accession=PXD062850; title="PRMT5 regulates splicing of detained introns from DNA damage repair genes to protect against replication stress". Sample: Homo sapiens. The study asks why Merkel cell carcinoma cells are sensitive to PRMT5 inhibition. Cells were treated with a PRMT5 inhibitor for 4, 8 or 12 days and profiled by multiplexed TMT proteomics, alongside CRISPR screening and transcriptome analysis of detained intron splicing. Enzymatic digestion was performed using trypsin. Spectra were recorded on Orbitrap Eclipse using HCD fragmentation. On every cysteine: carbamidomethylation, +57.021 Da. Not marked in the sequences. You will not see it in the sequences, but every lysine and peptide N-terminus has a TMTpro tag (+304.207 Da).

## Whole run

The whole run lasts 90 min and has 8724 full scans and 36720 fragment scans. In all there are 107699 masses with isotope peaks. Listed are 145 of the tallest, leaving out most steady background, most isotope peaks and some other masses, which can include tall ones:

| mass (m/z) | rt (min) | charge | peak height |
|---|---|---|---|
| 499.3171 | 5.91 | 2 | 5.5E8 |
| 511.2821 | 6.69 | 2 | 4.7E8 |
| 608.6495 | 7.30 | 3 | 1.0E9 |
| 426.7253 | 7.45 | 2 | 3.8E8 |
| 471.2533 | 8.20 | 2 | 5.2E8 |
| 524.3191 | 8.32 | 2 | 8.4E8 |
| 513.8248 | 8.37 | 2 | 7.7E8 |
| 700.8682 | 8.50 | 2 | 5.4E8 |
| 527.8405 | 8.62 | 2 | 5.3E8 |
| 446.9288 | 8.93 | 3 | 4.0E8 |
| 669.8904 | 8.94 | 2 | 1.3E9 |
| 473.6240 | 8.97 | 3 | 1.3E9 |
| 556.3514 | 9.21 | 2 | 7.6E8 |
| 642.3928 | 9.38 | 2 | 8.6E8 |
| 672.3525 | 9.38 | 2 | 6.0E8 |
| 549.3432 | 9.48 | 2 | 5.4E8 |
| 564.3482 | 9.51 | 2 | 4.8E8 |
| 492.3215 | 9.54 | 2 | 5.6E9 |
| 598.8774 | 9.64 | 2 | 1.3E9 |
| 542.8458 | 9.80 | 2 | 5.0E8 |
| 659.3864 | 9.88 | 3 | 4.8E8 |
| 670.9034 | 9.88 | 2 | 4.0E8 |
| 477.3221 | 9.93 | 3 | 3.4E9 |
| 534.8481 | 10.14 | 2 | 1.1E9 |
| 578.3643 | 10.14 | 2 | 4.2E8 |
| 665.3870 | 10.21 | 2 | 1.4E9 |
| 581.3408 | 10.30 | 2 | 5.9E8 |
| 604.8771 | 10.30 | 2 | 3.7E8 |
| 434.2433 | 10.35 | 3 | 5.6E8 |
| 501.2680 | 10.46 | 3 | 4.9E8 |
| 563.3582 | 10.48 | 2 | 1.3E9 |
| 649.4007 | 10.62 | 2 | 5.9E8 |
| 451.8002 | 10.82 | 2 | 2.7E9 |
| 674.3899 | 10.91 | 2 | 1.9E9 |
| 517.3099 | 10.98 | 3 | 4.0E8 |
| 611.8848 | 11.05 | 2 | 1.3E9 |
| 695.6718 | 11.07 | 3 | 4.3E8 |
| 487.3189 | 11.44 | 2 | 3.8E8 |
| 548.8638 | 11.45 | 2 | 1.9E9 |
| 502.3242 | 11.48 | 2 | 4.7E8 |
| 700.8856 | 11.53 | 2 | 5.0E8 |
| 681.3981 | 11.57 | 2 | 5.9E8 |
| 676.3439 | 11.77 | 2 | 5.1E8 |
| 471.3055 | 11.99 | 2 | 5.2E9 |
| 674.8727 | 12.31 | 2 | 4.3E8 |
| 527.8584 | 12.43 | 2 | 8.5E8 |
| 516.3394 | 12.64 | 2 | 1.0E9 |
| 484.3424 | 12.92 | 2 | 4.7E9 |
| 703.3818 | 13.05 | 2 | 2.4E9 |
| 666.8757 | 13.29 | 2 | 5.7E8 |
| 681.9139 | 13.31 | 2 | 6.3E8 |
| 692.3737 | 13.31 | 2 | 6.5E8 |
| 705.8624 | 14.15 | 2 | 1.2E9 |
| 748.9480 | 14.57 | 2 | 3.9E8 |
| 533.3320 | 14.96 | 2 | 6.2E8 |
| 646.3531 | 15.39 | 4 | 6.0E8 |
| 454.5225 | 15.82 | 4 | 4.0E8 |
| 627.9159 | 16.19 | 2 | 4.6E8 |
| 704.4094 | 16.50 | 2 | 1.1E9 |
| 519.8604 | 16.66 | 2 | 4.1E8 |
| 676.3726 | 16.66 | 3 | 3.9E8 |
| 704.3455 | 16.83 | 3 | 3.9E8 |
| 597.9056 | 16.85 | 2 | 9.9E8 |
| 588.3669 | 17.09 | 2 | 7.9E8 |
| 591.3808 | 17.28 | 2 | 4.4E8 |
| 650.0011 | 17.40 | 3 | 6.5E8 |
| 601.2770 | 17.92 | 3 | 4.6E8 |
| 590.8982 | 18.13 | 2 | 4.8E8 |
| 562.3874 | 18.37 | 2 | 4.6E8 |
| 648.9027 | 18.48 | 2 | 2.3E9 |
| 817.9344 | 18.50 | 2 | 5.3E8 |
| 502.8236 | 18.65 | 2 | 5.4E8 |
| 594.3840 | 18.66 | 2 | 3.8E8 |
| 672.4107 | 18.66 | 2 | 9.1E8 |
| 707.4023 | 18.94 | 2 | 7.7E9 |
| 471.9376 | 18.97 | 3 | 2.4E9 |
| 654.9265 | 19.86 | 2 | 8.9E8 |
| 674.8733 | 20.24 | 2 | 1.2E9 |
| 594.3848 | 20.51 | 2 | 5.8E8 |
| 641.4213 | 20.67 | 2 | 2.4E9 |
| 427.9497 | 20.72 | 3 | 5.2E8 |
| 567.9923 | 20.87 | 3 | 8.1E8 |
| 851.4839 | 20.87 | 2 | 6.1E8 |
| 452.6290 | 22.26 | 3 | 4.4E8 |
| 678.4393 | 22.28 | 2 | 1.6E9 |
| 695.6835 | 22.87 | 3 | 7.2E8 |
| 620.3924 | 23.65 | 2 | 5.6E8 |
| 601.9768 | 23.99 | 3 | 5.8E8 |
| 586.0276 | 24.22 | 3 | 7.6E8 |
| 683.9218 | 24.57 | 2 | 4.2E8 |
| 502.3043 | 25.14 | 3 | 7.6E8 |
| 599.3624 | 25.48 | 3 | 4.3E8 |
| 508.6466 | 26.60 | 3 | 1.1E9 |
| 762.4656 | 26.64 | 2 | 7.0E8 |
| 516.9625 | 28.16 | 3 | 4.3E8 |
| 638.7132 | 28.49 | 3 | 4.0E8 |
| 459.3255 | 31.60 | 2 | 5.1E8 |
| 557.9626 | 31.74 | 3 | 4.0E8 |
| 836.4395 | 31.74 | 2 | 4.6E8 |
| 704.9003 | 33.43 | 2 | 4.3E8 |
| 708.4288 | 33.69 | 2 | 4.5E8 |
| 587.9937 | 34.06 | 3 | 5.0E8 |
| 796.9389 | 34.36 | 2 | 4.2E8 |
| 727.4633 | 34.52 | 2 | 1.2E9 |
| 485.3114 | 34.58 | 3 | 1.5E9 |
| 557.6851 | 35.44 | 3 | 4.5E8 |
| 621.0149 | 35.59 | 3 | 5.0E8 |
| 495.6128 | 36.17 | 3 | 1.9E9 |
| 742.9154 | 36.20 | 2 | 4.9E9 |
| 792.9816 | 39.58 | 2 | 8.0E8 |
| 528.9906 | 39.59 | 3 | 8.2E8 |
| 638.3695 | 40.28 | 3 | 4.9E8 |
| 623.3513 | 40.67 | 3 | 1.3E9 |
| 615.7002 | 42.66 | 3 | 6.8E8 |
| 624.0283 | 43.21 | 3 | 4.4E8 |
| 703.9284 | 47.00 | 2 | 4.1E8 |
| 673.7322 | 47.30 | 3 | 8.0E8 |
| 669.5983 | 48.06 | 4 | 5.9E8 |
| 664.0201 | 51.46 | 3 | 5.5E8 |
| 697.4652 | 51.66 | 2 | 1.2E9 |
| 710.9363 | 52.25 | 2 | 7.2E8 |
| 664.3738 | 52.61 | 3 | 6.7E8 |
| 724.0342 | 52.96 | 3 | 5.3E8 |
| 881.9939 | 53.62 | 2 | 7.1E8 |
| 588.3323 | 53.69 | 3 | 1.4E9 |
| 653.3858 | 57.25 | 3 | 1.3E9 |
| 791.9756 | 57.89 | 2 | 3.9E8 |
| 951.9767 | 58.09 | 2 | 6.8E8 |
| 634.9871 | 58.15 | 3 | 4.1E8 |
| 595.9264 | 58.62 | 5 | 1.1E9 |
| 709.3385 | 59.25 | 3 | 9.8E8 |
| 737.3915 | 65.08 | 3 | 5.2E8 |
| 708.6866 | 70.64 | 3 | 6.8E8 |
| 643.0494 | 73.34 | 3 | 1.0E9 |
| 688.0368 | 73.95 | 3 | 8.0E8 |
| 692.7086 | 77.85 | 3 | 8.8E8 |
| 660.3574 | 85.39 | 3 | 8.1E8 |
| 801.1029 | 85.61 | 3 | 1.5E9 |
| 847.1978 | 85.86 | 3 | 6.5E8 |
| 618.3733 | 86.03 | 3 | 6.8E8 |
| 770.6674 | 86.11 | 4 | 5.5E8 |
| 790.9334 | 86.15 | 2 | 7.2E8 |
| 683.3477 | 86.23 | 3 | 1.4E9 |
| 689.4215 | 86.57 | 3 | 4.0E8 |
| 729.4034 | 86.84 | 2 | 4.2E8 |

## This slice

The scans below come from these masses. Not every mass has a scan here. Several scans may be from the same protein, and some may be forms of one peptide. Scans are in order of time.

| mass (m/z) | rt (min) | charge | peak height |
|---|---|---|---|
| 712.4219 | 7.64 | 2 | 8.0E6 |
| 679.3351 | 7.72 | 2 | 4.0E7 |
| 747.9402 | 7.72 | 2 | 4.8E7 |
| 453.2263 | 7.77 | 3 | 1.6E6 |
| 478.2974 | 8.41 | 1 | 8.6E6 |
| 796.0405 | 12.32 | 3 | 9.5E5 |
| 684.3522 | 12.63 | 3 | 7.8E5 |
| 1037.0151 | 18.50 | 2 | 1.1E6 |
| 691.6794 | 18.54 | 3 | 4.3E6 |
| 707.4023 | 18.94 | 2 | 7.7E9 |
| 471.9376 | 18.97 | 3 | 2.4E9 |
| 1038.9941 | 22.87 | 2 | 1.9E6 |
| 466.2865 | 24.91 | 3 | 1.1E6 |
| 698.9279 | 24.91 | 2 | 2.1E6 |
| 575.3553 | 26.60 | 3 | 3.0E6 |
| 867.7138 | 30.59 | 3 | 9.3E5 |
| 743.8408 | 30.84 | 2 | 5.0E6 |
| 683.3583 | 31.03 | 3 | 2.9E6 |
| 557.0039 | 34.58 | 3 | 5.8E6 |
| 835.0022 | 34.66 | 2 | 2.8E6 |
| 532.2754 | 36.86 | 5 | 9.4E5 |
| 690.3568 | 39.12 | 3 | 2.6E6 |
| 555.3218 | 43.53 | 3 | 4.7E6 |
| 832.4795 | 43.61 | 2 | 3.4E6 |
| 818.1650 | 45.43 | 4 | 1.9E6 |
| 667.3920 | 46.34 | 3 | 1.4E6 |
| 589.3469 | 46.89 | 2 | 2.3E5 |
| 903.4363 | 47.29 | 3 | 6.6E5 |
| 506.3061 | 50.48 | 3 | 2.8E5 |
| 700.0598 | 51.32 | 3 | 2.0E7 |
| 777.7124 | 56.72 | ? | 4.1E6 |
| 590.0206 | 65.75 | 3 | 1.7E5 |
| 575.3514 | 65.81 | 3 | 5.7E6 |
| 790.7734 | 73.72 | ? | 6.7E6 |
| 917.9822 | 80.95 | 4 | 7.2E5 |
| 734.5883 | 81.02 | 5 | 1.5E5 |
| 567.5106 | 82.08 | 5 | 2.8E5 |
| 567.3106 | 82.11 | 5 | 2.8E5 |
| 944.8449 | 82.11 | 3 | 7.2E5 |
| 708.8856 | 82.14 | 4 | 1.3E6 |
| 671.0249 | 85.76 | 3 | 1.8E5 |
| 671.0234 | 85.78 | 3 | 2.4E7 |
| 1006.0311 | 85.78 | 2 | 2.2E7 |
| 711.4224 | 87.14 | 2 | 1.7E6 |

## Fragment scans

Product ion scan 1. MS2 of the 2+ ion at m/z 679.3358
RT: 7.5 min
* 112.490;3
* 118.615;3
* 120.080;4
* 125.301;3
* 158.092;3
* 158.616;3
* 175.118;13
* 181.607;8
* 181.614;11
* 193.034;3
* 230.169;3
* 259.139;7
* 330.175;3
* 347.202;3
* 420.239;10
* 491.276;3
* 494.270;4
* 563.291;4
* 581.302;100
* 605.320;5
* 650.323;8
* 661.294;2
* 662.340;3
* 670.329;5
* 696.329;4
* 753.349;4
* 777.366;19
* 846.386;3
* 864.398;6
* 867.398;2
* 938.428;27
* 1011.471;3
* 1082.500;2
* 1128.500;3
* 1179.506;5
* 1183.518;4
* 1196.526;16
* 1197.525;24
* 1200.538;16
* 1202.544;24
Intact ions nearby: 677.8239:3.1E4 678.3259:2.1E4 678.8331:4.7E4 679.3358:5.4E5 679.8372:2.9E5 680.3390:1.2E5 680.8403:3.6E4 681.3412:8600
Assignments:
y1: 175.118
y3: 347.202
y4: 494.270
y5: 581.302
y6: 696.329
y7: 753.349
y8: 867.398
y9: 938.428
b1: 420.239
b2: 491.276
b3: 605.320
b4: 662.340
b5: 777.366
b6: 864.398
b7: 1011.471
b8: 1082.500
y1-17: 158.092
y2-17: 259.139
y3-17: 330.175
y5-18: 563.291
b6-18: 846.386
precursor-18^2: 670.329
F immonium: 120.080
Peptide: DANGN[+0.9840]SFATR
Match confidence: 0.99
Source protein: Small ribosomal subunit protein eS4, X isoform (RPS4X, P62701) (or a close relative)

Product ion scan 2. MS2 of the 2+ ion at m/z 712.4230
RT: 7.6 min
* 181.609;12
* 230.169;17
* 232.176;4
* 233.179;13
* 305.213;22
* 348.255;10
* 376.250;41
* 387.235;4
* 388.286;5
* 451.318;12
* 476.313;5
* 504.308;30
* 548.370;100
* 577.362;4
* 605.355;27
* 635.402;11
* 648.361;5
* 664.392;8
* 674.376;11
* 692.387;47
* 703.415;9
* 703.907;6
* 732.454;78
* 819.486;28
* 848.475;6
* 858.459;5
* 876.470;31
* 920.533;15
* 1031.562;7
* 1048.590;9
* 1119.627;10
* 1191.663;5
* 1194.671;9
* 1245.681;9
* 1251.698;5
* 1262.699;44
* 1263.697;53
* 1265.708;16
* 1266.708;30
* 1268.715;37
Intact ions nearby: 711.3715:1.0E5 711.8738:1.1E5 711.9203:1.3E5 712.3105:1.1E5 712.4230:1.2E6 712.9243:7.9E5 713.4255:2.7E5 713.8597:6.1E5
Assignments:
y1: 451.318
y2: 548.370
y3: 635.402
y4: 732.454
y5: 819.486
y6: 920.533
y7: 1048.590
b1: 376.250
b2: 504.308
b3: 605.355
b4: 692.387
b6: 876.470
y7-17: 1031.562
b4-18: 674.376
b6-18: 858.459
a1: 348.255
a2: 476.313
a3: 577.362
a4: 664.392
a6: 848.475
precursor-18^2: 703.415
precursor-17^2: 703.907
cleaved tag: 305.213
Peptide: AQTSPSPK
Match confidence: 0.99
Source protein: ATP synthase F(1) complex subunit beta, mitochondrial (ATP5F1B, P06576)

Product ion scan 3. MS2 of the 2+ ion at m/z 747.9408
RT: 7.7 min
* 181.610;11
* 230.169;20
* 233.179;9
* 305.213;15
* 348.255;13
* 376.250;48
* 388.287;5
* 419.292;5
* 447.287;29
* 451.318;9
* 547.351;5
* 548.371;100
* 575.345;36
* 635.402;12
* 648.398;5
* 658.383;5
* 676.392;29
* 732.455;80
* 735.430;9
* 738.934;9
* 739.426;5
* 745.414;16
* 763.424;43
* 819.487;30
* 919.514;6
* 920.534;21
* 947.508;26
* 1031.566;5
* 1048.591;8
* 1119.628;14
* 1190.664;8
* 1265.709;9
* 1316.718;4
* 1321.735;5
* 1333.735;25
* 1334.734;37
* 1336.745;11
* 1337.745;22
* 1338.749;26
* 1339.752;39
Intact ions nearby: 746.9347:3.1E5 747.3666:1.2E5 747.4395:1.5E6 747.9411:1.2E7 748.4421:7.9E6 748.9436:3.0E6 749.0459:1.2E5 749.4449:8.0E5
Against scan 2, the neutral mass is about 71.04 Da heavier. Recurring here: that scan's b1, y1, y2, y3, y4, y5, y6 and y7. Shifted by that mass: that scan's b2 to 575.345 (b3 here), b3 to 676.392 (b4 here), b4 to 763.424 (b5 here), b6 to 947.508 (b7 here).
Assignments:
y1: 451.318
y2: 548.371
y3: 635.402
y4: 732.455
y5: 819.487
y6: 920.534
y7: 1048.591
y8: 1119.628
b1: 376.250
b2: 447.287
b3: 575.345
b4: 676.392
b5: 763.424
b7: 947.508
y7-17: 1031.566
b4-18: 658.383
b5-18: 745.414
a1: 348.255
a2: 419.292
a3: 547.351
a4: 648.398
a5: 735.430
a7: 919.514
precursor-18^2: 738.934
precursor-17^2: 739.426
cleaved tag: 305.213
Peptide: AAQTSPSPK
Match confidence: 0.99
Source protein: ATP synthase F(1) complex subunit beta, mitochondrial (ATP5F1B, P06576)

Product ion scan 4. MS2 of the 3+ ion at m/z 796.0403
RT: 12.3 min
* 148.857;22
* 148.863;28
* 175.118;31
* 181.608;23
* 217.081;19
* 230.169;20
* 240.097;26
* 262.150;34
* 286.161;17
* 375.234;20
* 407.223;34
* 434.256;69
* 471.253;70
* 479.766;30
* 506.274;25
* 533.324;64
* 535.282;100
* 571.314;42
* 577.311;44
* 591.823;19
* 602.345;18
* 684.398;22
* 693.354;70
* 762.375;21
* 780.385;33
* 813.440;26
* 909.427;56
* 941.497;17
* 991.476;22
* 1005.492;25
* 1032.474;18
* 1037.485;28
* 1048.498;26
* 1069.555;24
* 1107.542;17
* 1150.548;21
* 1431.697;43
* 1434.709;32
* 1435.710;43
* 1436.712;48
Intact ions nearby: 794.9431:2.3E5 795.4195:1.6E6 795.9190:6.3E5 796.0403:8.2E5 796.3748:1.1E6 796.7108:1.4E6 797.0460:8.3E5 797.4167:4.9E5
Assignments:
y1: 175.118
y2: 262.150
y3: 375.234
y4: 506.274
y5: 577.311
y8: 991.476
y9: 1048.498
b1: 434.256
b2: 533.324
b3: 693.354
b4: 780.385
b5: 909.427
b6: 1037.485
b4-18: 762.375
internal-SE: 217.081
Peptide: EVCSEQAETGPCR[+0.9840]AMISR
Match confidence: 0.90
Source protein: Amyloid-beta precursor protein (APP, P05067)

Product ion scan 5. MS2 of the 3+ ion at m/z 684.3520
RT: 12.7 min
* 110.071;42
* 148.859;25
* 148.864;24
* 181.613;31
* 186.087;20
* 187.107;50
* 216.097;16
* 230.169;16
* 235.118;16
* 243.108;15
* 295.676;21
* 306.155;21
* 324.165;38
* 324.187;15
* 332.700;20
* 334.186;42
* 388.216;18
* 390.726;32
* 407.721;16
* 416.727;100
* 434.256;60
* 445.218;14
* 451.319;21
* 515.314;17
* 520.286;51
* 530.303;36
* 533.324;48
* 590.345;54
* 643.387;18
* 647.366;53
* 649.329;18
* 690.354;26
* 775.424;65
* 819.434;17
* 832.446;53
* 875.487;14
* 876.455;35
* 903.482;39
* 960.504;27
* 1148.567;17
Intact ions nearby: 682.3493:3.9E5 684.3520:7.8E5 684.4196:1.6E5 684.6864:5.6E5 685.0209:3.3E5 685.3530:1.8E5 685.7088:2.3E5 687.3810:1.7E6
Assignments:
y2: 187.107
y3: 324.165
y5: 520.286
y6: 649.329
y8: 819.434
y9: 876.455
y12: 1148.567
b1: 434.256
b2: 533.324
b3: 590.345
b4: 647.366
b5: 775.424
b6: 832.446
b7: 903.482
b8: 960.504
y3-18: 306.155
b2-18: 515.314
a7: 875.487
internal-GQ: 186.087
internal-NT: 216.097
internal-HP: 235.118
internal-GGQ: 243.108
internal-PVH: 334.186
H immonium: 110.071
Peptide: EVGGQGAGNTGGLEPVHPA
Match confidence: 0.99
Source protein: Interferon regulatory factor 2-binding protein 2 (IRF2BP2, Q7Z5L9)

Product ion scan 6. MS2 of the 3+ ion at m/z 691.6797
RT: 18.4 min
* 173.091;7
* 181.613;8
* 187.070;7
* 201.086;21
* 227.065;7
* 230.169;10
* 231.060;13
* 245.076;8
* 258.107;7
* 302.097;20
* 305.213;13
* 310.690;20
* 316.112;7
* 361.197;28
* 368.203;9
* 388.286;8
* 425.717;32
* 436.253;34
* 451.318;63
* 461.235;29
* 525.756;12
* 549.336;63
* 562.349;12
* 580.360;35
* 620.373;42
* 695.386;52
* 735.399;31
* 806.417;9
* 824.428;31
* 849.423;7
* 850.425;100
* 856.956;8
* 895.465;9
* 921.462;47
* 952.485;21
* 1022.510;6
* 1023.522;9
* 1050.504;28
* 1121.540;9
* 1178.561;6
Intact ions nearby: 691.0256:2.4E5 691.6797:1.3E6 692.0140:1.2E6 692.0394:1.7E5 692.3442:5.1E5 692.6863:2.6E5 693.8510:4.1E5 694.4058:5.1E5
Assignments:
y1: 451.318
y2: 580.360
y3: 695.386
y4: 824.428
y5: 895.465
y6: 952.485
y7: 1023.522
b1: 436.253
b2: 549.336
b3: 620.373
b4: 735.399
b5: 850.425
b6: 921.462
b7: 1050.504
b8: 1121.540
b9: 1178.561
y2-18: 562.349
y4-18: 806.417
a7: 1022.510
internal-AE-28: 173.091
internal-AD: 187.070
internal-AE: 201.086
internal-ED-18: 227.065
internal-DD: 231.060
internal-ED: 245.076
internal-EAG: 258.107
internal-ADD: 302.097
internal-DAE: 316.112
cleaved tag: 305.213
Peptide: MLADDAEAGAEDEK
Match confidence: 0.99
Source protein: Zinc finger CCCH domain-containing protein 4 (ZC3H4, Q9UPT8)

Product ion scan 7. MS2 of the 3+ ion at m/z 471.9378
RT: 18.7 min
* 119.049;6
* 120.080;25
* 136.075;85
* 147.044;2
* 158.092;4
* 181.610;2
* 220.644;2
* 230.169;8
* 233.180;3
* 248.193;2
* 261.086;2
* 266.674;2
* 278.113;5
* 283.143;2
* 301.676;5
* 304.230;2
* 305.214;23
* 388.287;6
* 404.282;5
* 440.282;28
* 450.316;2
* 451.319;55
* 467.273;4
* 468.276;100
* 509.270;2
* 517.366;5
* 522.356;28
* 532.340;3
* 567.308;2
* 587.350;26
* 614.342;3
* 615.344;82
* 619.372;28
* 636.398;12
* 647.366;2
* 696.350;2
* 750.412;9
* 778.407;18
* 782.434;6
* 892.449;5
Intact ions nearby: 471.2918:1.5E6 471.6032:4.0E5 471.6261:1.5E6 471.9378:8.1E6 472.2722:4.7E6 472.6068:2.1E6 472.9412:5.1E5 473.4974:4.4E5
Assignments:
y1: 451.319
y2: 522.356
b7: 892.449
cleaved tag: 305.214
Peptide: M[+15.9949]AGGSPAAK
Match confidence: 0.90
Source protein: Doublecortin domain-containing protein 2B (DCDC2B, A2VCK2)

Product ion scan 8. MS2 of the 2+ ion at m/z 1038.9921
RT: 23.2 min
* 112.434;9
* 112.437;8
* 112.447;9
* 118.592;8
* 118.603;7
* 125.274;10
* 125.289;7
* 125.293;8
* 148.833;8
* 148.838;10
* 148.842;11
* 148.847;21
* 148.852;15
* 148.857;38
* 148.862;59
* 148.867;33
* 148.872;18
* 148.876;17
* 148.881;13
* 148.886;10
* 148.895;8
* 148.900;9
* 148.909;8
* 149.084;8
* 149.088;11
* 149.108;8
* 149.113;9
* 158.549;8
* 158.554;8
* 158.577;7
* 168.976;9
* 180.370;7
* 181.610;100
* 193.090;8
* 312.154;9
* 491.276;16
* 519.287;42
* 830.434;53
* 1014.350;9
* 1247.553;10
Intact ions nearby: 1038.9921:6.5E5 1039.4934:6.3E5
Assignments: nothing assigned
Peptide: unassigned

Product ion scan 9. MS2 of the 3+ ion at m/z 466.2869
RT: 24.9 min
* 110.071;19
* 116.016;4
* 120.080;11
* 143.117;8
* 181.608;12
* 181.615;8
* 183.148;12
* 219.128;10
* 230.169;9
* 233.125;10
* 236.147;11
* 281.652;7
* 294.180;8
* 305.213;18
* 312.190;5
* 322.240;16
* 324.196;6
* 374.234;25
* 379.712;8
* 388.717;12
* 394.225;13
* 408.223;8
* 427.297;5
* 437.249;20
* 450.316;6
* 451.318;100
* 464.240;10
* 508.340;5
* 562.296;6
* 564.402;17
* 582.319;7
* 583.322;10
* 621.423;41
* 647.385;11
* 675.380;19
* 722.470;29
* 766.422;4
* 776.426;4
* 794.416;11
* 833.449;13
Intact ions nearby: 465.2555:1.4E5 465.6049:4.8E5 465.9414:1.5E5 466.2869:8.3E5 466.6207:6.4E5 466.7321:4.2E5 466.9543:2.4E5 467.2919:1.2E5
Assignments:
y1: 451.318
y2: 564.402
y3: 621.423
y4: 722.470
b2: 562.296
b3: 675.380
b4: 776.426
b5: 833.449
a1: 437.249
a3: 647.385
internal-PLT-18: 294.180
internal-PLT: 312.190
cleaved tag: 305.213
Peptide: CPLTGLK
Match confidence: 0.99
Source protein: Trafficking protein particle complex subunit 8 (TRAPPC8, Q9Y2L5)

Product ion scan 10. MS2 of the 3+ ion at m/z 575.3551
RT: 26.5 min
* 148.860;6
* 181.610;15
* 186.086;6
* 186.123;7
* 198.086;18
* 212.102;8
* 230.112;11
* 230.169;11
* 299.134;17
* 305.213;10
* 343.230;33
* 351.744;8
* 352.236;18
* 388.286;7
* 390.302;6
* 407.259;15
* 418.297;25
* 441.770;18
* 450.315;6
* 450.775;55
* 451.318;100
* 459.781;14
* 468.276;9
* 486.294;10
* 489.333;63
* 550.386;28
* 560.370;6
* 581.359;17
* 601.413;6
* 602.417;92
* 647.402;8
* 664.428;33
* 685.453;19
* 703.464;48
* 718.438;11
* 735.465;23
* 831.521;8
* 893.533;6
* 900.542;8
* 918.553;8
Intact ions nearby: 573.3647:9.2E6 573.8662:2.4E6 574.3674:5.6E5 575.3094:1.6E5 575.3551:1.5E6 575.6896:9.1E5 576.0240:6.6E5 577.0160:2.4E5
Assignments:
y1: 451.318
y2: 550.386
y3: 664.428
y4: 735.465
y6: 893.533
b1: 418.297
b2: 489.333
b3: 602.417
b4: 703.464
b5: 831.521
b6: 918.553
y3-17: 647.402
y4-17: 718.438
b4-18: 685.453
b6-18: 900.542
a1: 390.302
internal-AN: 186.086
internal-TQ-18: 212.102
internal-TQ: 230.112
cleaved tag: 305.213
Peptide: IALTQSAANVK
Match confidence: 0.99
Source protein: Homer protein homolog 2 (HOMER2, Q9NSB8)

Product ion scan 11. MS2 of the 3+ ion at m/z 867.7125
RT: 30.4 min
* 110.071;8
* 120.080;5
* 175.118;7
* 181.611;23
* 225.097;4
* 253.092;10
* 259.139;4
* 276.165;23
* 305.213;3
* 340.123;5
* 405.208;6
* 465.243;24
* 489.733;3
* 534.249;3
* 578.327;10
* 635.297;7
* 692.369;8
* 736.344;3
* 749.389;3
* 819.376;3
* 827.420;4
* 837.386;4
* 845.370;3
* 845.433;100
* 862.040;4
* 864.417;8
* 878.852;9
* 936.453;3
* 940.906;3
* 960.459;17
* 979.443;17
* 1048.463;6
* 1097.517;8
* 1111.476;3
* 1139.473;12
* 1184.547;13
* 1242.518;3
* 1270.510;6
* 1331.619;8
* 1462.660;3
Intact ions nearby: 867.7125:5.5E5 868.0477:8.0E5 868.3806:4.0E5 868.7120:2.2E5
Assignments:
y1: 175.118
y2: 276.165
y3: 405.208
y4: 534.249
y5: 635.297
y7: 845.433
y8: 960.459
y9: 1097.517
y10: 1184.547
y11: 1331.619
y12: 1462.660
b1: 465.243
b2: 578.327
b3: 692.369
b4: 749.389
b5: 864.417
b6: 979.443
b7: 1139.473
b8: 1270.510
b12^2: 878.852
y2-17: 259.139
y7-18: 827.420
a7: 1111.476
a8: 1242.518
precursor-17^3: 862.040
internal-SH: 225.097
internal-HD: 253.092
internal-SHD: 340.123
H immonium: 110.071
F immonium: 120.080
cleaved tag: 305.213
Peptide: CINGDDCMFSHDPLTEETR
Match confidence: 0.99
Source protein: Zinc finger CCCH domain-containing protein 4 (ZC3H4, Q9UPT8)

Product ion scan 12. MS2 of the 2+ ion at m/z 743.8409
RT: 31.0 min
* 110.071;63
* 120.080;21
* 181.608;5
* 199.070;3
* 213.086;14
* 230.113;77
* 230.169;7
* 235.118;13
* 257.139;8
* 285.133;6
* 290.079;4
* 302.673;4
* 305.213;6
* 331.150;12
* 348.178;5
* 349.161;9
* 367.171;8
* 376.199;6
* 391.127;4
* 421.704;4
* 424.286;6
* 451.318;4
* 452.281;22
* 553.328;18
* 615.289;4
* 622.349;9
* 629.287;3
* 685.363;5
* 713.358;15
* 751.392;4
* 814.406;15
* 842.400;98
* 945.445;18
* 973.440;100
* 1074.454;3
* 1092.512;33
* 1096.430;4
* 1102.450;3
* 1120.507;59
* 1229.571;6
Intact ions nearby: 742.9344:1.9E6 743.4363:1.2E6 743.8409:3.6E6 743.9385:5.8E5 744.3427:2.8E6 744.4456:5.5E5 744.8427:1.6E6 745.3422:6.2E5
Assignments:
y2: 230.113
y3: 367.171
b1: 452.281
b2: 553.328
b3: 713.358
b4: 842.400
b5: 973.440
b6: 1120.507
b7^2: 629.287
y2-17: 213.086
y3-18: 349.161
a1: 424.286
a3: 685.363
a4: 814.406
a5: 945.445
a6: 1092.512
internal-HP: 235.118
internal-FH-28: 257.139
internal-FH: 285.133
internal-CE: 290.079
internal-TCE: 391.127
H immonium: 110.071
F immonium: 120.080
cleaved tag: 305.213
Peptide: FTCEMFHPN
Match confidence: 0.99
Source protein: Ubiquitin-conjugating enzyme E2 G2 (UBE2G2, P60604)

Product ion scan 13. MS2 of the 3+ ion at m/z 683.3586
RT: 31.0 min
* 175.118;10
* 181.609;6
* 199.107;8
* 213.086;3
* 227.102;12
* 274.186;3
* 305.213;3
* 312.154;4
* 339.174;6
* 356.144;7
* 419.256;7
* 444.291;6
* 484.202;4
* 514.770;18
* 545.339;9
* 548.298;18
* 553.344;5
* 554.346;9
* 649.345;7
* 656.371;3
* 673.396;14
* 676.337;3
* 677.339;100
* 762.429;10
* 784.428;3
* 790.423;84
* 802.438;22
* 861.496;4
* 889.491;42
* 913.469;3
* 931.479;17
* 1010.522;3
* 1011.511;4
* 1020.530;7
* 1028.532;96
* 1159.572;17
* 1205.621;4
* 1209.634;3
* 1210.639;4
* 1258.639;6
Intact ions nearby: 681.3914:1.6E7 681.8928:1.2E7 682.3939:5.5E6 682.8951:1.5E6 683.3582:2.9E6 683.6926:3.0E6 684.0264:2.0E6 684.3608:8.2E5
Assignments:
y1: 175.118
y2: 274.186
y4: 444.291
y5: 545.339
y6: 673.396
y7: 802.438
y8: 931.479
y9: 1028.532
y9^2: 514.770
y10: 1159.572
y11: 1258.639
b1: 419.256
b2: 548.298
b3: 677.339
b4: 790.423
b5: 889.491
b6: 1020.530
y6-17: 656.371
y7-18: 784.428
y8-18: 913.469
y9-18: 1010.522
y9-17: 1011.511
a3: 649.345
a4: 762.429
a5: 861.496
internal-PE-28: 199.107
internal-PE: 227.102
internal-PEE: 356.144
internal-PEEQ: 484.202
cleaved tag: 305.213
Peptide: NEEIVMPEEQTGLVR
Match confidence: 0.99
Source protein: Golgi-specific brefeldin A-resistance guanine nucleotide exchange factor 1 (GBF1, Q92538)

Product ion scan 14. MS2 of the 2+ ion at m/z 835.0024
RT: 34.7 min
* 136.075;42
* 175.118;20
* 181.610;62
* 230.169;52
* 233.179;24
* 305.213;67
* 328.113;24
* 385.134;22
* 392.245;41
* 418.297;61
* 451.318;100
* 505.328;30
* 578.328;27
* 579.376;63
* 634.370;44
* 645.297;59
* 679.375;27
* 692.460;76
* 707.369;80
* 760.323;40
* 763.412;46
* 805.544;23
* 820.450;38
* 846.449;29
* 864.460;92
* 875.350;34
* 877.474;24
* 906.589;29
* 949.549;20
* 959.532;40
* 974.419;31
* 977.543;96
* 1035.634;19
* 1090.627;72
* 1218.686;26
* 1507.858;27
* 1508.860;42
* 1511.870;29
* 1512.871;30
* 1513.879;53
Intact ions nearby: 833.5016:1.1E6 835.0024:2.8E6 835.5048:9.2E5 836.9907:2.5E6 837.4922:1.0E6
Assignments:
y1: 451.318
y2: 579.376
y3: 692.460
y4: 805.544
y5: 906.589
y6: 1035.634
b1: 392.245
b2: 505.328
b3: 634.370
b4: 763.412
b5: 864.460
b6: 977.543
b7: 1090.627
b8: 1218.686
b5-18: 846.449
b6-18: 959.532
a6: 949.549
cleaved tag: 305.213
Peptide: SLEETIIQK
Match confidence: 0.99
Source protein: Golgi-specific brefeldin A-resistance guanine nucleotide exchange factor 1 (GBF1, Q92538)

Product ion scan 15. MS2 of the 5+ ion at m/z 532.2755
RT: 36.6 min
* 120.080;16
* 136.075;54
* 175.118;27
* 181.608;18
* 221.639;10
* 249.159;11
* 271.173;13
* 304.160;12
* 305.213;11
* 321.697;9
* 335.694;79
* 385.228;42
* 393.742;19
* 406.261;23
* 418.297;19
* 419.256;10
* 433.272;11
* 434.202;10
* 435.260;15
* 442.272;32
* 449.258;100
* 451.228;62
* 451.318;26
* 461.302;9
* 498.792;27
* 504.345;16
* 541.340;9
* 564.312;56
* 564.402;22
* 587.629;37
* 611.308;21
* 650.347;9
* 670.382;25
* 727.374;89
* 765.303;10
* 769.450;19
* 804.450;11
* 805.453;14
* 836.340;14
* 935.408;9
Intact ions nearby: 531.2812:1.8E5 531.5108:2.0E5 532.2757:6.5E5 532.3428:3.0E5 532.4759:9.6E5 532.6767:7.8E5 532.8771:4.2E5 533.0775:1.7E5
Assignments:
y1: 175.118
y2: 304.160
y3: 451.228
y4: 564.312
y5: 727.374
b1: 442.272
b1^2: 221.639
b2: 541.340
b2^2: 271.173
b3: 670.382
b3^2: 335.694
b4: 769.450
b4^2: 385.228
b5^2: 449.258
b6^2: 498.792
b13^3: 587.629
b14^3: 611.308
y3-17: 434.202
F immonium: 120.080
Y immonium: 136.075
cleaved tag: 305.213
Peptide: HVEVQVFGDHHGNAVYLFER
Match confidence: 0.99
Source protein: Methylcrotonoyl-CoA carboxylase subunit alpha, mitochondrial (MCCC1, Q96RQ3)

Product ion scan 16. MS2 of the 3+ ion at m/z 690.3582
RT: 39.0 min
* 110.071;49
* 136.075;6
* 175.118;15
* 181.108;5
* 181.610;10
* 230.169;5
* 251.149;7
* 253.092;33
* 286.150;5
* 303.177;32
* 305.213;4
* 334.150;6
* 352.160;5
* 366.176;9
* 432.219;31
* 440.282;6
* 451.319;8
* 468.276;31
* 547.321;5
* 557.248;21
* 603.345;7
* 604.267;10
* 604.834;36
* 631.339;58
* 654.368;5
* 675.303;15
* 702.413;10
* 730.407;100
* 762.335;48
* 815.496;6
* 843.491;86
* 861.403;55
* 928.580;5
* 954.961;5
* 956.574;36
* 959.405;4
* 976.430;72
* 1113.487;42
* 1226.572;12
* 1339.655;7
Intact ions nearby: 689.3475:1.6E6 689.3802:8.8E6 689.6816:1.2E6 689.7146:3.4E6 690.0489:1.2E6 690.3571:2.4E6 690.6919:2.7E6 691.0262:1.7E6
Assignments:
y1: 175.118
y2: 303.177
y3: 432.219
y5: 604.267
y6: 675.303
y7: 762.335
y8: 861.403
y9: 976.430
y10: 1113.487
y10^2: 557.248
y11: 1226.572
y12: 1339.655
b1: 468.276
b2: 631.339
b3: 730.407
b4: 843.491
b5: 956.574
b6^2: 547.321
b7^2: 604.834
b8^2: 654.368
y2-17: 286.150
y9-17: 959.405
a1: 440.282
a2: 603.345
a3: 702.413
a4: 815.496
a5: 928.580
internal-LH: 251.149
internal-HD: 253.092
internal-HDV: 352.160
internal-LHD: 366.176
H immonium: 110.071
Y immonium: 136.075
cleaved tag: 305.213
Peptide: YYVLLHDVSAGDEQR
Match confidence: 0.99
Source protein: Trafficking protein particle complex subunit 8 (TRAPPC8, Q9Y2L5)

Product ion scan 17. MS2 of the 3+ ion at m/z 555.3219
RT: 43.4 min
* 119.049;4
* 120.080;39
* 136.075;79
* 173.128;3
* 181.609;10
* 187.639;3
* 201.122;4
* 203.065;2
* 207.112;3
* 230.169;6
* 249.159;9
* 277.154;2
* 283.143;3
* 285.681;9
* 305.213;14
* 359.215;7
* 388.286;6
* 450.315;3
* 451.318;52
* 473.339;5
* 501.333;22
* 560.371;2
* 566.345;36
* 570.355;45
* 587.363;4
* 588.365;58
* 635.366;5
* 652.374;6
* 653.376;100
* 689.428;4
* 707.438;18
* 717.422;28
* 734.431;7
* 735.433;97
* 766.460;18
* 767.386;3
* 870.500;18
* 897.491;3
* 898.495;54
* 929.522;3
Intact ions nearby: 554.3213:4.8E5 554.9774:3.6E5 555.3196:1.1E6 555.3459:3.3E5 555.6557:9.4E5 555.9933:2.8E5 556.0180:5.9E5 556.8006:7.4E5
Assignments:
y1: 451.318
y2: 566.345
y3: 653.376
y4: 766.460
y5: 929.522
b2: 501.333
b3: 588.365
b4: 735.433
b5: 898.495
y3-18: 635.366
b3-18: 570.355
b4-18: 717.422
a2: 473.339
a3: 560.371
a4: 707.438
a5: 870.500
internal-IS-28: 173.128
internal-IS: 201.122
internal-SD: 203.065
internal-YI-28: 249.159
internal-YI: 277.154
F immonium: 120.080
Y immonium: 136.075
cleaved tag: 305.213
Peptide: PVSFYISDK
Match confidence: 0.99
Source protein: Caspase activity and apoptosis inhibitor 1 (CAAP1, Q9H8G2)

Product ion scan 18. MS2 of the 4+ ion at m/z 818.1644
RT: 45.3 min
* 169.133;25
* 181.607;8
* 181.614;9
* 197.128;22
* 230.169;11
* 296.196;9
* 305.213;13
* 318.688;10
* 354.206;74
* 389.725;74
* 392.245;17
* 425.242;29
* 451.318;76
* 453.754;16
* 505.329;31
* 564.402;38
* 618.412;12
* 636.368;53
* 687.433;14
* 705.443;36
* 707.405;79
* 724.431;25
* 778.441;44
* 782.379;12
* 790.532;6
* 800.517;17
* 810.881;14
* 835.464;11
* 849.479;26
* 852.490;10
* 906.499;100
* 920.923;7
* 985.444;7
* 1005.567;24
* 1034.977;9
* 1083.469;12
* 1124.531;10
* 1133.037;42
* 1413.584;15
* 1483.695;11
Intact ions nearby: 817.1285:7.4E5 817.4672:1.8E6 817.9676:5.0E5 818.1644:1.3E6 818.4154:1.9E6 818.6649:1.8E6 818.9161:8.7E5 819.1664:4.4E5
Assignments:
y1: 451.318
y2: 564.402
y3: 724.431
y4: 852.490
y10: 1483.695
y11^2: 810.881
y13^2: 920.923
y14^2: 985.444
y15^2: 1034.977
y17^2: 1133.037
b1: 392.245
b2: 505.329
b3: 636.368
b4: 707.405
b5: 778.441
b6: 849.479
b7: 906.499
b8: 1005.567
y3-17^2: 354.206
y4-17: 835.464
y17-17^2: 1124.531
internal-VP-28: 169.133
internal-VP: 197.128
internal-VPV: 296.196
cleaved tag: 305.213
Peptide: SIMAAAGVPVVEGYHGEDQSDQCLK
Match confidence: 0.99
Source protein: Methylcrotonoyl-CoA carboxylase subunit alpha, mitochondrial (MCCC1, Q96RQ3)

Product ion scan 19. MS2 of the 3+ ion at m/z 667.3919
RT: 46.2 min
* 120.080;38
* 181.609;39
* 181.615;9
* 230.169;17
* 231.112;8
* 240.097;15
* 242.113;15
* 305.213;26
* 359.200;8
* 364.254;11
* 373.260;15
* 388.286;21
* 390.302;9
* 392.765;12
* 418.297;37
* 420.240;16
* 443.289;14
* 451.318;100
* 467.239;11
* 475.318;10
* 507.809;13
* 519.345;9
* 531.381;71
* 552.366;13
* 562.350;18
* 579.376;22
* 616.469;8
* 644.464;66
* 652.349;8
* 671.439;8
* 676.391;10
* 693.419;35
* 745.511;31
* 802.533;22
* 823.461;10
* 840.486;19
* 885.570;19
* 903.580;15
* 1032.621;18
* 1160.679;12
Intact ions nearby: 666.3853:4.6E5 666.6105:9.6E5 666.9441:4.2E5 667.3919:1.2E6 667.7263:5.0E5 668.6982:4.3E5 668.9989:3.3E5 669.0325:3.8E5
Assignments:
y1: 451.318
y2: 579.376
y3: 693.419
y4: 840.486
b1: 418.297
b2: 531.381
b3: 644.464
b4: 745.511
b5: 802.533
b6: 903.580
b7: 1032.621
b8: 1160.679
y2-17: 562.350
y3-17: 676.391
y4-17: 823.461
b6-18: 885.570
a1: 390.302
a3: 616.469
F immonium: 120.080
cleaved tag: 305.213
Peptide: LLITGTEQFNQK
Match confidence: 0.99
Source protein: Golgi-specific brefeldin A-resistance guanine nucleotide exchange factor 1 (GBF1, Q92538)

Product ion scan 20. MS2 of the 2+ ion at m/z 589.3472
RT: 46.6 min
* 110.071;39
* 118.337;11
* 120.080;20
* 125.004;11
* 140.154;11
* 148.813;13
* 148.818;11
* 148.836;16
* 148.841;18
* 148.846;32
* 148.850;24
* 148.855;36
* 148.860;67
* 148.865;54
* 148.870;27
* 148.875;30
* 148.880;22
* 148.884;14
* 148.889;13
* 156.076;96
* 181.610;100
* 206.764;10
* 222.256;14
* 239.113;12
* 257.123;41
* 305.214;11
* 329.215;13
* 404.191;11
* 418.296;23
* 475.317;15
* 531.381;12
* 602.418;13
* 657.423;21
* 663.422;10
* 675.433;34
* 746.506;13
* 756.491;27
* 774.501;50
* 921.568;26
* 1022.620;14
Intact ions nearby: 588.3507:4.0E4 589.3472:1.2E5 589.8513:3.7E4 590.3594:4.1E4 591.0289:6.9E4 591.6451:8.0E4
Assignments:
y1: 156.076
y2: 257.123
y3: 404.191
b1: 418.296
b2: 475.317
b4: 675.433
b5: 774.501
b6: 921.568
b7: 1022.620
y2-18: 239.113
b4-18: 657.423
b5-18: 756.491
a5: 746.506
H immonium: 110.071
F immonium: 120.080
cleaved tag: 305.214
Peptide: LGLSVFTH
Match confidence: 0.99
Source protein: Multiple myeloma tumor-associated protein 2 (MMTAG2, Q9BU76)

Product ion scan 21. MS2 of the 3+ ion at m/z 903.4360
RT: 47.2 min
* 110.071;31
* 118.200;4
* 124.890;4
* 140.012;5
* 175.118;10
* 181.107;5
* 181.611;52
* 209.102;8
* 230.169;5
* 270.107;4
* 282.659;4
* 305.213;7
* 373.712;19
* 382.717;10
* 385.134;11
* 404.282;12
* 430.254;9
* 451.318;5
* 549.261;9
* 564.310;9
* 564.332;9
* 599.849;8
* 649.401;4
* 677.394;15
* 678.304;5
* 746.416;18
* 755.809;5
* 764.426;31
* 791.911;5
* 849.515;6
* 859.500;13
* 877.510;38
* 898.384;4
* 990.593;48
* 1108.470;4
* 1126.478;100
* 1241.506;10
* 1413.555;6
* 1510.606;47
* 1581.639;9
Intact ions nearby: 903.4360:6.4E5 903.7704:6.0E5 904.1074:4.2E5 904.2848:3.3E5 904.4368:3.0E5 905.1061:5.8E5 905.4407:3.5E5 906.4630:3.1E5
Assignments:
y1: 175.118
y5: 549.261
y6: 678.304
y8: 898.384
y10: 1126.478
y11: 1241.506
y13: 1413.555
y14: 1510.606
y14^2: 755.809
y15: 1581.639
b1: 404.282
b2: 564.310
b3: 677.394
b4: 764.426
b5: 877.510
b6: 990.593
b7^2: 564.332
b8^2: 599.849
b12^2: 791.911
y10-18: 1108.470
b4-18: 746.416
b5-18: 859.500
a3: 649.401
a5: 849.515
internal-HA-28: 181.107
internal-HA: 209.102
internal-PGD: 270.107
internal-PGDD: 385.134
H immonium: 110.071
cleaved tag: 305.213
Peptide: VCISILHAPGDDPMGYESSAER
Match confidence: 0.99
Source protein: Ubiquitin-conjugating enzyme E2 G2 (UBE2G2, P60604)

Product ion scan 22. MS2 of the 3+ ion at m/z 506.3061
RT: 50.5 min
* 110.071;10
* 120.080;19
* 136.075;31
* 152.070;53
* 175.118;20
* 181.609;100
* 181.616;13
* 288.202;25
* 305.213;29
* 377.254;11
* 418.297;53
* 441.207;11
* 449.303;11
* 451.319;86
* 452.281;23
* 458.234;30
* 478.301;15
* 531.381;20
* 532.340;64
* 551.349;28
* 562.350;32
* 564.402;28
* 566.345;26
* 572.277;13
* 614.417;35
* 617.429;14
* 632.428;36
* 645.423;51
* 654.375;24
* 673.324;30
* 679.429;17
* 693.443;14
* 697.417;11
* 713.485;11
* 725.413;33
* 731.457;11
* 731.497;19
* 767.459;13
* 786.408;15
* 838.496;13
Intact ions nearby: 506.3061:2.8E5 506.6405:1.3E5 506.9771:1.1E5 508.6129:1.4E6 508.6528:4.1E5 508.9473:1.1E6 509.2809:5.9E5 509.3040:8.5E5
Assignments:
y1: 175.118
y4: 458.234
y5: 572.277
y6: 673.324
y7: 786.408
b1: 418.297
b2: 531.381
b3: 632.428
b4: 731.497
y4-17: 441.207
b3-18: 614.417
b4-18: 713.485
cleaved tag: 305.213
Peptide: IITVLTNPADR
Match confidence: 0.99
Source protein: Bifunctional heparan sulfate N-deacetylase/N-sulfotransferase 2 (NDST2, P52849)

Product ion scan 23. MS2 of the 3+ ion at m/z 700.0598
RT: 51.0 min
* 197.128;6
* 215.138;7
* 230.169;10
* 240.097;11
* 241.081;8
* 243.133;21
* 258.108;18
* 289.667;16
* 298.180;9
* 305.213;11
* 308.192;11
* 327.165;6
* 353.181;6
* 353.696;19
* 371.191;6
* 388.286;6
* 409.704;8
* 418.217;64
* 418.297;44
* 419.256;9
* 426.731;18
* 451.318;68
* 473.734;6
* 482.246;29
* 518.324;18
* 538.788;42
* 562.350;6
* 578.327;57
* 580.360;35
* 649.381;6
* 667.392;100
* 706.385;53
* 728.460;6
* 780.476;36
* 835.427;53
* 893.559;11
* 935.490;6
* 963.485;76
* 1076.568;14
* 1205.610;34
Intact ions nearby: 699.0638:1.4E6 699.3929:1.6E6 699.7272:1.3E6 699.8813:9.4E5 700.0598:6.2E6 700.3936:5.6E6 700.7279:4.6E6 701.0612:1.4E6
Assignments:
y1: 451.318
y2: 580.360
y3: 667.392
y4: 780.476
y5: 893.559
b1: 418.297
b2: 578.327
b3: 706.385
b4: 835.427
b5: 963.485
b6: 1076.568
b7: 1205.610
y2-18: 562.350
y3-18: 649.381
a5: 935.490
internal-LE-28: 215.138
internal-QE-18: 240.097
internal-LE: 243.133
internal-QE: 258.108
internal-EQL-18: 353.181
internal-EQL: 371.191
cleaved tag: 305.213
Peptide: LCQEQLELLSEK
Match confidence: 0.99
Source protein: Caspase activity and apoptosis inhibitor 1 (CAAP1, Q9H8G2)

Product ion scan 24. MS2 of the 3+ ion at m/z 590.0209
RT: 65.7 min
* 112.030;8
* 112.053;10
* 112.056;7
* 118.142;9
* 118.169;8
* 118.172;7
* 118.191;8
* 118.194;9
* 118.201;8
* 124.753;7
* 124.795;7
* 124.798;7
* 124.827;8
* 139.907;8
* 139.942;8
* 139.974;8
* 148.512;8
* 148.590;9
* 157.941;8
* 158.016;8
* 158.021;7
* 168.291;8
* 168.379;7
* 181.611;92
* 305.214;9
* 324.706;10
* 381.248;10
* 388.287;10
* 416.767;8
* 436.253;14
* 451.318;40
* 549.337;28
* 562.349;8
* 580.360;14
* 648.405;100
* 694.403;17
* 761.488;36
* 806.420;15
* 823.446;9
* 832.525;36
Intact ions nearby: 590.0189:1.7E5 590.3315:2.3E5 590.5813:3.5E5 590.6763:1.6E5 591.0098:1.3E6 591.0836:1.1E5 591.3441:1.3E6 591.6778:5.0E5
Assignments:
y1: 451.318
y2: 580.360
y3: 694.403
y4: 823.446
b1: 436.253
b2: 549.337
b3: 648.405
b4: 761.488
b5: 832.525
y2-18: 562.349
y4-17: 806.420
cleaved tag: 305.214
Peptide: MLVLALENEK
Match confidence: 0.99
Source protein: Shugoshin 1 (SGO1, Q5FBB7)

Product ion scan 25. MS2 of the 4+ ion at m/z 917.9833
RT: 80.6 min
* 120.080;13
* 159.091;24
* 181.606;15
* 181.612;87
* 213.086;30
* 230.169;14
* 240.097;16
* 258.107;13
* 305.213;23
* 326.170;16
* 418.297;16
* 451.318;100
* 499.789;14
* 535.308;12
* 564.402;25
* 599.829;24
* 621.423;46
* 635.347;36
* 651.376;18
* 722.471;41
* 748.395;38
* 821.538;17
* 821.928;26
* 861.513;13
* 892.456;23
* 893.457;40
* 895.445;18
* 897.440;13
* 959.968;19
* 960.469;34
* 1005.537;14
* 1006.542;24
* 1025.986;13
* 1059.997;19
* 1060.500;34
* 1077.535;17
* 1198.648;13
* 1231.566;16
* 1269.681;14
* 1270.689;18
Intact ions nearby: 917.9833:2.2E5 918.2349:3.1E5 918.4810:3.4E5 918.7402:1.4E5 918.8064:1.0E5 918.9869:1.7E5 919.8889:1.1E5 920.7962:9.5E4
Assignments:
y1: 451.318
y2: 564.402
y3: 621.423
y4: 722.471
y5: 821.538
b3: 651.376
b5: 861.513
b6^2: 499.789
b7^2: 535.308
b8: 1198.648
b8^2: 599.829
b9: 1269.681
b9^2: 635.347
b11^2: 748.395
b12^2: 821.928
b13^2: 895.445
b14^2: 959.968
b16-18^2: 1059.997
internal-EQ-18: 240.097
internal-EQ: 258.107
F immonium: 120.080
cleaved tag: 305.213
b14^2 M+1: 960.469
b16-18^2 M+1: 1060.500
b9 M+1: 1270.689
Peptide: QFAPIHAEAPEFM[+15.9949]EMSVEQEILVTGIK
Match confidence: 0.95
Source protein: ATP synthase F(1) complex subunit beta, mitochondrial (ATP5F1B, P06576)

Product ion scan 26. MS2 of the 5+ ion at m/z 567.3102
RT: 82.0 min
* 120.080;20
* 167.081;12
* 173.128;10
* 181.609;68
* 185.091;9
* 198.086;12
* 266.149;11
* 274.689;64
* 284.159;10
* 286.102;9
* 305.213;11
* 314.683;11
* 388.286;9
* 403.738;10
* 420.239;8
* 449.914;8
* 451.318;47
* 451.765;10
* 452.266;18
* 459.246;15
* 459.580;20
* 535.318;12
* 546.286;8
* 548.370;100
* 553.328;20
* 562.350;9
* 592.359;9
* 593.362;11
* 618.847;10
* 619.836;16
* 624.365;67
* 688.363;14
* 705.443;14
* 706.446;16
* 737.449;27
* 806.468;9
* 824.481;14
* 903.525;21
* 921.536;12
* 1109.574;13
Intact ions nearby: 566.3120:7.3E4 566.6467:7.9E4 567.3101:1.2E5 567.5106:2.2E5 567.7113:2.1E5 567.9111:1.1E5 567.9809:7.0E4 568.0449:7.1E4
Assignments:
y1: 451.318
y2: 548.370
y2^2: 274.689
y5: 806.468
y5^2: 403.738
y9^2: 618.847
b2: 553.328
b3: 624.365
b4: 737.449
b5: 824.481
b2-18: 535.318
b8-18: 1109.574
internal-PS-18: 167.081
internal-PS: 185.091
internal-PSV-18: 266.149
internal-PSV: 284.159
F immonium: 120.080
cleaved tag: 305.213
Peptide: FTALSSESIENLPSVFGSNPK
Match confidence: 0.90
Source protein: Golgi-specific brefeldin A-resistance guanine nucleotide exchange factor 1 (GBF1, Q92538)

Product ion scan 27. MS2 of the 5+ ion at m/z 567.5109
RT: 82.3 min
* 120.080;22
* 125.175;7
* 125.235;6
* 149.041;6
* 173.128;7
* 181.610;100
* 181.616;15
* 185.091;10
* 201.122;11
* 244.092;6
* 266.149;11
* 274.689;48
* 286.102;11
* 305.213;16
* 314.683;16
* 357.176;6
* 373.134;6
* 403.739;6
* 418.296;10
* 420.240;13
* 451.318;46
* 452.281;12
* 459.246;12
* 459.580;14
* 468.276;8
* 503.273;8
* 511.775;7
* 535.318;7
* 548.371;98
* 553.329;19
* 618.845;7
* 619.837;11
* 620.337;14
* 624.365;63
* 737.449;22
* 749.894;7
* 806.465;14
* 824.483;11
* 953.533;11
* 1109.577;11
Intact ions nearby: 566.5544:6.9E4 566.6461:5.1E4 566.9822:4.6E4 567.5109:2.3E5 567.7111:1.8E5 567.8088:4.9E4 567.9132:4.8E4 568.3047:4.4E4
Assignments:
y1: 451.318
y2: 548.371
y2^2: 274.689
y5: 806.465
y5^2: 403.739
y6: 953.533
y9^2: 618.845
b1: 452.281
b2: 553.329
b3: 624.365
b4: 737.449
b5: 824.483
b2-18: 535.318
b8-18: 1109.577
internal-LS-28: 173.128
internal-PS: 185.091
internal-LS: 201.122
internal-EN: 244.092
internal-IEN: 357.176
F immonium: 120.080
cleaved tag: 305.213
Peptide: FTALSSESIENLPSVFGSNPK via the M+1 peak
Match confidence: 0.99
Source protein: Golgi-specific brefeldin A-resistance guanine nucleotide exchange factor 1 (GBF1, Q92538)

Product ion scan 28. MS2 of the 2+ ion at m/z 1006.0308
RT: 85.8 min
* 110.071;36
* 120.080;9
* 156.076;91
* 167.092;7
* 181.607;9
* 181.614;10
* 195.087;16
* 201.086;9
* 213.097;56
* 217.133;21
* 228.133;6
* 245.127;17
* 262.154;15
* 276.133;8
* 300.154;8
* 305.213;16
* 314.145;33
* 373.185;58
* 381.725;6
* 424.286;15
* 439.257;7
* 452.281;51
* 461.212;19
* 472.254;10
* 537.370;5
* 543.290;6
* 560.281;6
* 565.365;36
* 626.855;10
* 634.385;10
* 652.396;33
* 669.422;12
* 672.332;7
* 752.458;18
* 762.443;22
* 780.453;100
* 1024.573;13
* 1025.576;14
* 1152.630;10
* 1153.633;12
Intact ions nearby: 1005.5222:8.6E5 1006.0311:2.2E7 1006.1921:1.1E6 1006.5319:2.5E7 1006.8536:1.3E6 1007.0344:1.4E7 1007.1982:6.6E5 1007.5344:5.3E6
Assignments:
y1: 156.076
y2: 213.097
y3: 314.145
y4: 461.212
y5: 560.281
b1: 452.281
b2: 565.365
b3: 652.396
b4: 780.453
b6: 1024.573
b7: 1152.630
y2-18: 195.087
b3-18: 634.385
b4-18: 762.443
a1: 424.286
a2: 537.370
a4: 752.458
internal-AE: 201.086
internal-PF-28: 217.133
internal-QV: 228.133
internal-PF: 245.127
internal-FQ: 276.133
internal-VAE: 300.154
internal-QPF: 373.185
internal-PFQV: 472.254
internal-PFQVA: 543.290
internal-PFQVAE: 672.332
H immonium: 110.071
F immonium: 120.080
cleaved tag: 305.213
b6 M+1: 1025.576
b7 M+1: 1153.633
Peptide: FLSQPFQVAEVFTGH
Match confidence: 0.99
Source protein: ATP synthase F(1) complex subunit beta, mitochondrial (ATP5F1B, P06576)

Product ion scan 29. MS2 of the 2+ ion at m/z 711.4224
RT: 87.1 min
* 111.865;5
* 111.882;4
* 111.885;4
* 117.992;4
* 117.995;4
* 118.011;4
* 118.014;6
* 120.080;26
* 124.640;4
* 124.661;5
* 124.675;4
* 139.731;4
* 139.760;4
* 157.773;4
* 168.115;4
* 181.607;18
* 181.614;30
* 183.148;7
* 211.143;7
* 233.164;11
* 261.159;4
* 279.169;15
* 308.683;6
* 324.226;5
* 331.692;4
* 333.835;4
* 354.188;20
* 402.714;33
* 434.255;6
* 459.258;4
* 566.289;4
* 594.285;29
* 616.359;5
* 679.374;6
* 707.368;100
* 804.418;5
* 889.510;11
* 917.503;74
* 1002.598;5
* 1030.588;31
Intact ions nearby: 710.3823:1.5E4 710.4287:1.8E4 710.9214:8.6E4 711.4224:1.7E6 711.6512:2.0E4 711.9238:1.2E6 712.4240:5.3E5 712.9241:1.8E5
Assignments:
y2: 279.169
b1: 434.255
b2: 594.285
b3: 707.368
b4: 804.418
b5: 917.503
b6: 1030.588
y2-18: 261.159
a2: 566.289
a3: 679.374
a5: 889.510
a6: 1002.598
internal-LP-28: 183.148
internal-LP: 211.143
internal-LPL: 324.226
F immonium: 120.080
Peptide: ECLPLIIFL
Match confidence: 0.99
Source protein: Small ribosomal subunit protein eS4, X isoform (RPS4X, P62701)

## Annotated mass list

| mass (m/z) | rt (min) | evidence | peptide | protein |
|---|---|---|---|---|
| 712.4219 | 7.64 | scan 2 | AQTSPSPK | ATP5F1B |
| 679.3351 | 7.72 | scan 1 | DANGN[+0.9840]SFATR | RPS4X (or a close relative) |
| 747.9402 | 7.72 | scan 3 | AAQTSPSPK | ATP5F1B |
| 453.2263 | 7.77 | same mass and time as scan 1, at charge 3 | DANGN[+0.9840]SFATR | RPS4X (or a close relative) |
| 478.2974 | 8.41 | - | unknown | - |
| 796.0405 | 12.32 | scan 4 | EVCSEQAETGPCR[+0.9840]AMISR | APP |
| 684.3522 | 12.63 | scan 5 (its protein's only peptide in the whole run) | EVGGQGAGNTGGLEPVHPA | IRF2BP2 (rests on one peptide) |
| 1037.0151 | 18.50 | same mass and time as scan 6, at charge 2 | MLADDAEAGAEDEK | ZC3H4 |
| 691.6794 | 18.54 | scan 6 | MLADDAEAGAEDEK | ZC3H4 |
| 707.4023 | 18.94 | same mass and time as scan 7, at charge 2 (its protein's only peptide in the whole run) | M[+15.9949]AGGSPAAK | DCDC2B (rests on one peptide) |
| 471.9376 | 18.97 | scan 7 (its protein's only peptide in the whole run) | M[+15.9949]AGGSPAAK | DCDC2B (rests on one peptide) |
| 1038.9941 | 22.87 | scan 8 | unknown | - |
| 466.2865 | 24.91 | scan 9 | CPLTGLK | TRAPPC8 |
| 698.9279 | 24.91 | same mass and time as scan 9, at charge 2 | CPLTGLK | TRAPPC8 |
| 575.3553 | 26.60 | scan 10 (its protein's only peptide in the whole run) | IALTQSAANVK | HOMER2 (rests on one peptide) |
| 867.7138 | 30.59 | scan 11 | CINGDDCMFSHDPLTEETR | ZC3H4 |
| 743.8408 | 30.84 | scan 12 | FTCEMFHPN | UBE2G2 |
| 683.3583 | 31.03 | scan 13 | NEEIVMPEEQTGLVR | GBF1 |
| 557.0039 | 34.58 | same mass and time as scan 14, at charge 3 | SLEETIIQK | GBF1 |
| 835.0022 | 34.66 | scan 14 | SLEETIIQK | GBF1 |
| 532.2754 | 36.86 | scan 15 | HVEVQVFGDHHGNAVYLFER | MCCC1 |
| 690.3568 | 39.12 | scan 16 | YYVLLHDVSAGDEQR | TRAPPC8 |
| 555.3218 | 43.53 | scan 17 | PVSFYISDK | CAAP1 |
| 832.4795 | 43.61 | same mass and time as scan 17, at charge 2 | PVSFYISDK | CAAP1 |
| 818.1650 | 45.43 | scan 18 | SIMAAAGVPVVEGYHGEDQSDQCLK | MCCC1 |
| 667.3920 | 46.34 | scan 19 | LLITGTEQFNQK | GBF1 |
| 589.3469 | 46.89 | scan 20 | LGLSVFTH | MMTAG2 |
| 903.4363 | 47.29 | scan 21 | VCISILHAPGDDPMGYESSAER | UBE2G2 |
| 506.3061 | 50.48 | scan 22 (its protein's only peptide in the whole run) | IITVLTNPADR | NDST2 (rests on one peptide) |
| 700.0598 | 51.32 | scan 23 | LCQEQLELLSEK | CAAP1 |
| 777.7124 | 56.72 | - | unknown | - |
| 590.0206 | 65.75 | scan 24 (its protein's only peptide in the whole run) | MLVLALENEK | SGO1 (rests on one peptide) |
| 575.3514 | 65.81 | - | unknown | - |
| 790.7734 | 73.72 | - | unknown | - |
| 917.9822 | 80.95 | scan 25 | QFAPIHAEAPEFM[+15.9949]EMSVEQEILVTGIK | ATP5F1B |
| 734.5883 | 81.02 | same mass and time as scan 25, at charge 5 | QFAPIHAEAPEFM[+15.9949]EMSVEQEILVTGIK | ATP5F1B |
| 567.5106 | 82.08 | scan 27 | FTALSSESIENLPSVFGSNPK via the M+1 peak | GBF1 |
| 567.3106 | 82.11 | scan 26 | FTALSSESIENLPSVFGSNPK | GBF1 |
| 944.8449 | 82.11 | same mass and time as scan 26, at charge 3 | FTALSSESIENLPSVFGSNPK | GBF1 |
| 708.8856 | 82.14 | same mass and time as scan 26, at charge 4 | FTALSSESIENLPSVFGSNPK | GBF1 |
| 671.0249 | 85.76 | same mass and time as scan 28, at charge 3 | FLSQPFQVAEVFTGH | ATP5F1B |
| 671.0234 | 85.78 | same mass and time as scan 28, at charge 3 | FLSQPFQVAEVFTGH | ATP5F1B |
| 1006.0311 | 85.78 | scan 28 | FLSQPFQVAEVFTGH | ATP5F1B |
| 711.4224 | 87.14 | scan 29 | ECLPLIIFL | RPS4X |

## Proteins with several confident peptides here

- Scans 1 and 29: 2 peptides of Small ribosomal subunit protein eS4, X isoform (RPS4X, P62701). These scans cover residues 40-48 and 212-221 of its 263 residues. 1 of the peptides could also come from a close relative.
- Scans 2, 3, 25 and 28: 4 peptides of ATP synthase F(1) complex subunit beta, mitochondrial (ATP5F1B, P06576). These scans cover residues 47-55, 162-188 and 463-477 of its 529 residues.
- Scans 6 and 11: 2 peptides of Zinc finger CCCH domain-containing protein 4 (ZC3H4, Q9UPT8). These scans cover residues 457-475 and 481-494 of its 1303 residues.
- Scans 9 and 16: 2 peptides of Trafficking protein particle complex subunit 8 (TRAPPC8, Q9Y2L5). These scans cover residues 192-206 and 943-949 of its 1435 residues.
- Scans 12 and 21: 2 peptides of Ubiquitin-conjugating enzyme E2 G2 (UBE2G2, P60604). These scans cover residues 73-81 and 88-109 of its 165 residues.
- Scans 13, 14, 19, 26 and 27: 4 peptides of Golgi-specific brefeldin A-resistance guanine nucleotide exchange factor 1 (GBF1, Q92538). These scans cover residues 703-714, 882-896, 946-954 and 985-1005 of its 1860 residues.
- Scans 15 and 18: 2 peptides of Methylcrotonoyl-CoA carboxylase subunit alpha, mitochondrial (MCCC1, Q96RQ3). These scans cover residues 168-192 and 255-274 of its 725 residues.
- Scans 17 and 23: 2 peptides of Caspase activity and apoptosis inhibitor 1 (CAAP1, Q9H8G2). These scans cover residues 135-143 and 178-189 of its 361 residues.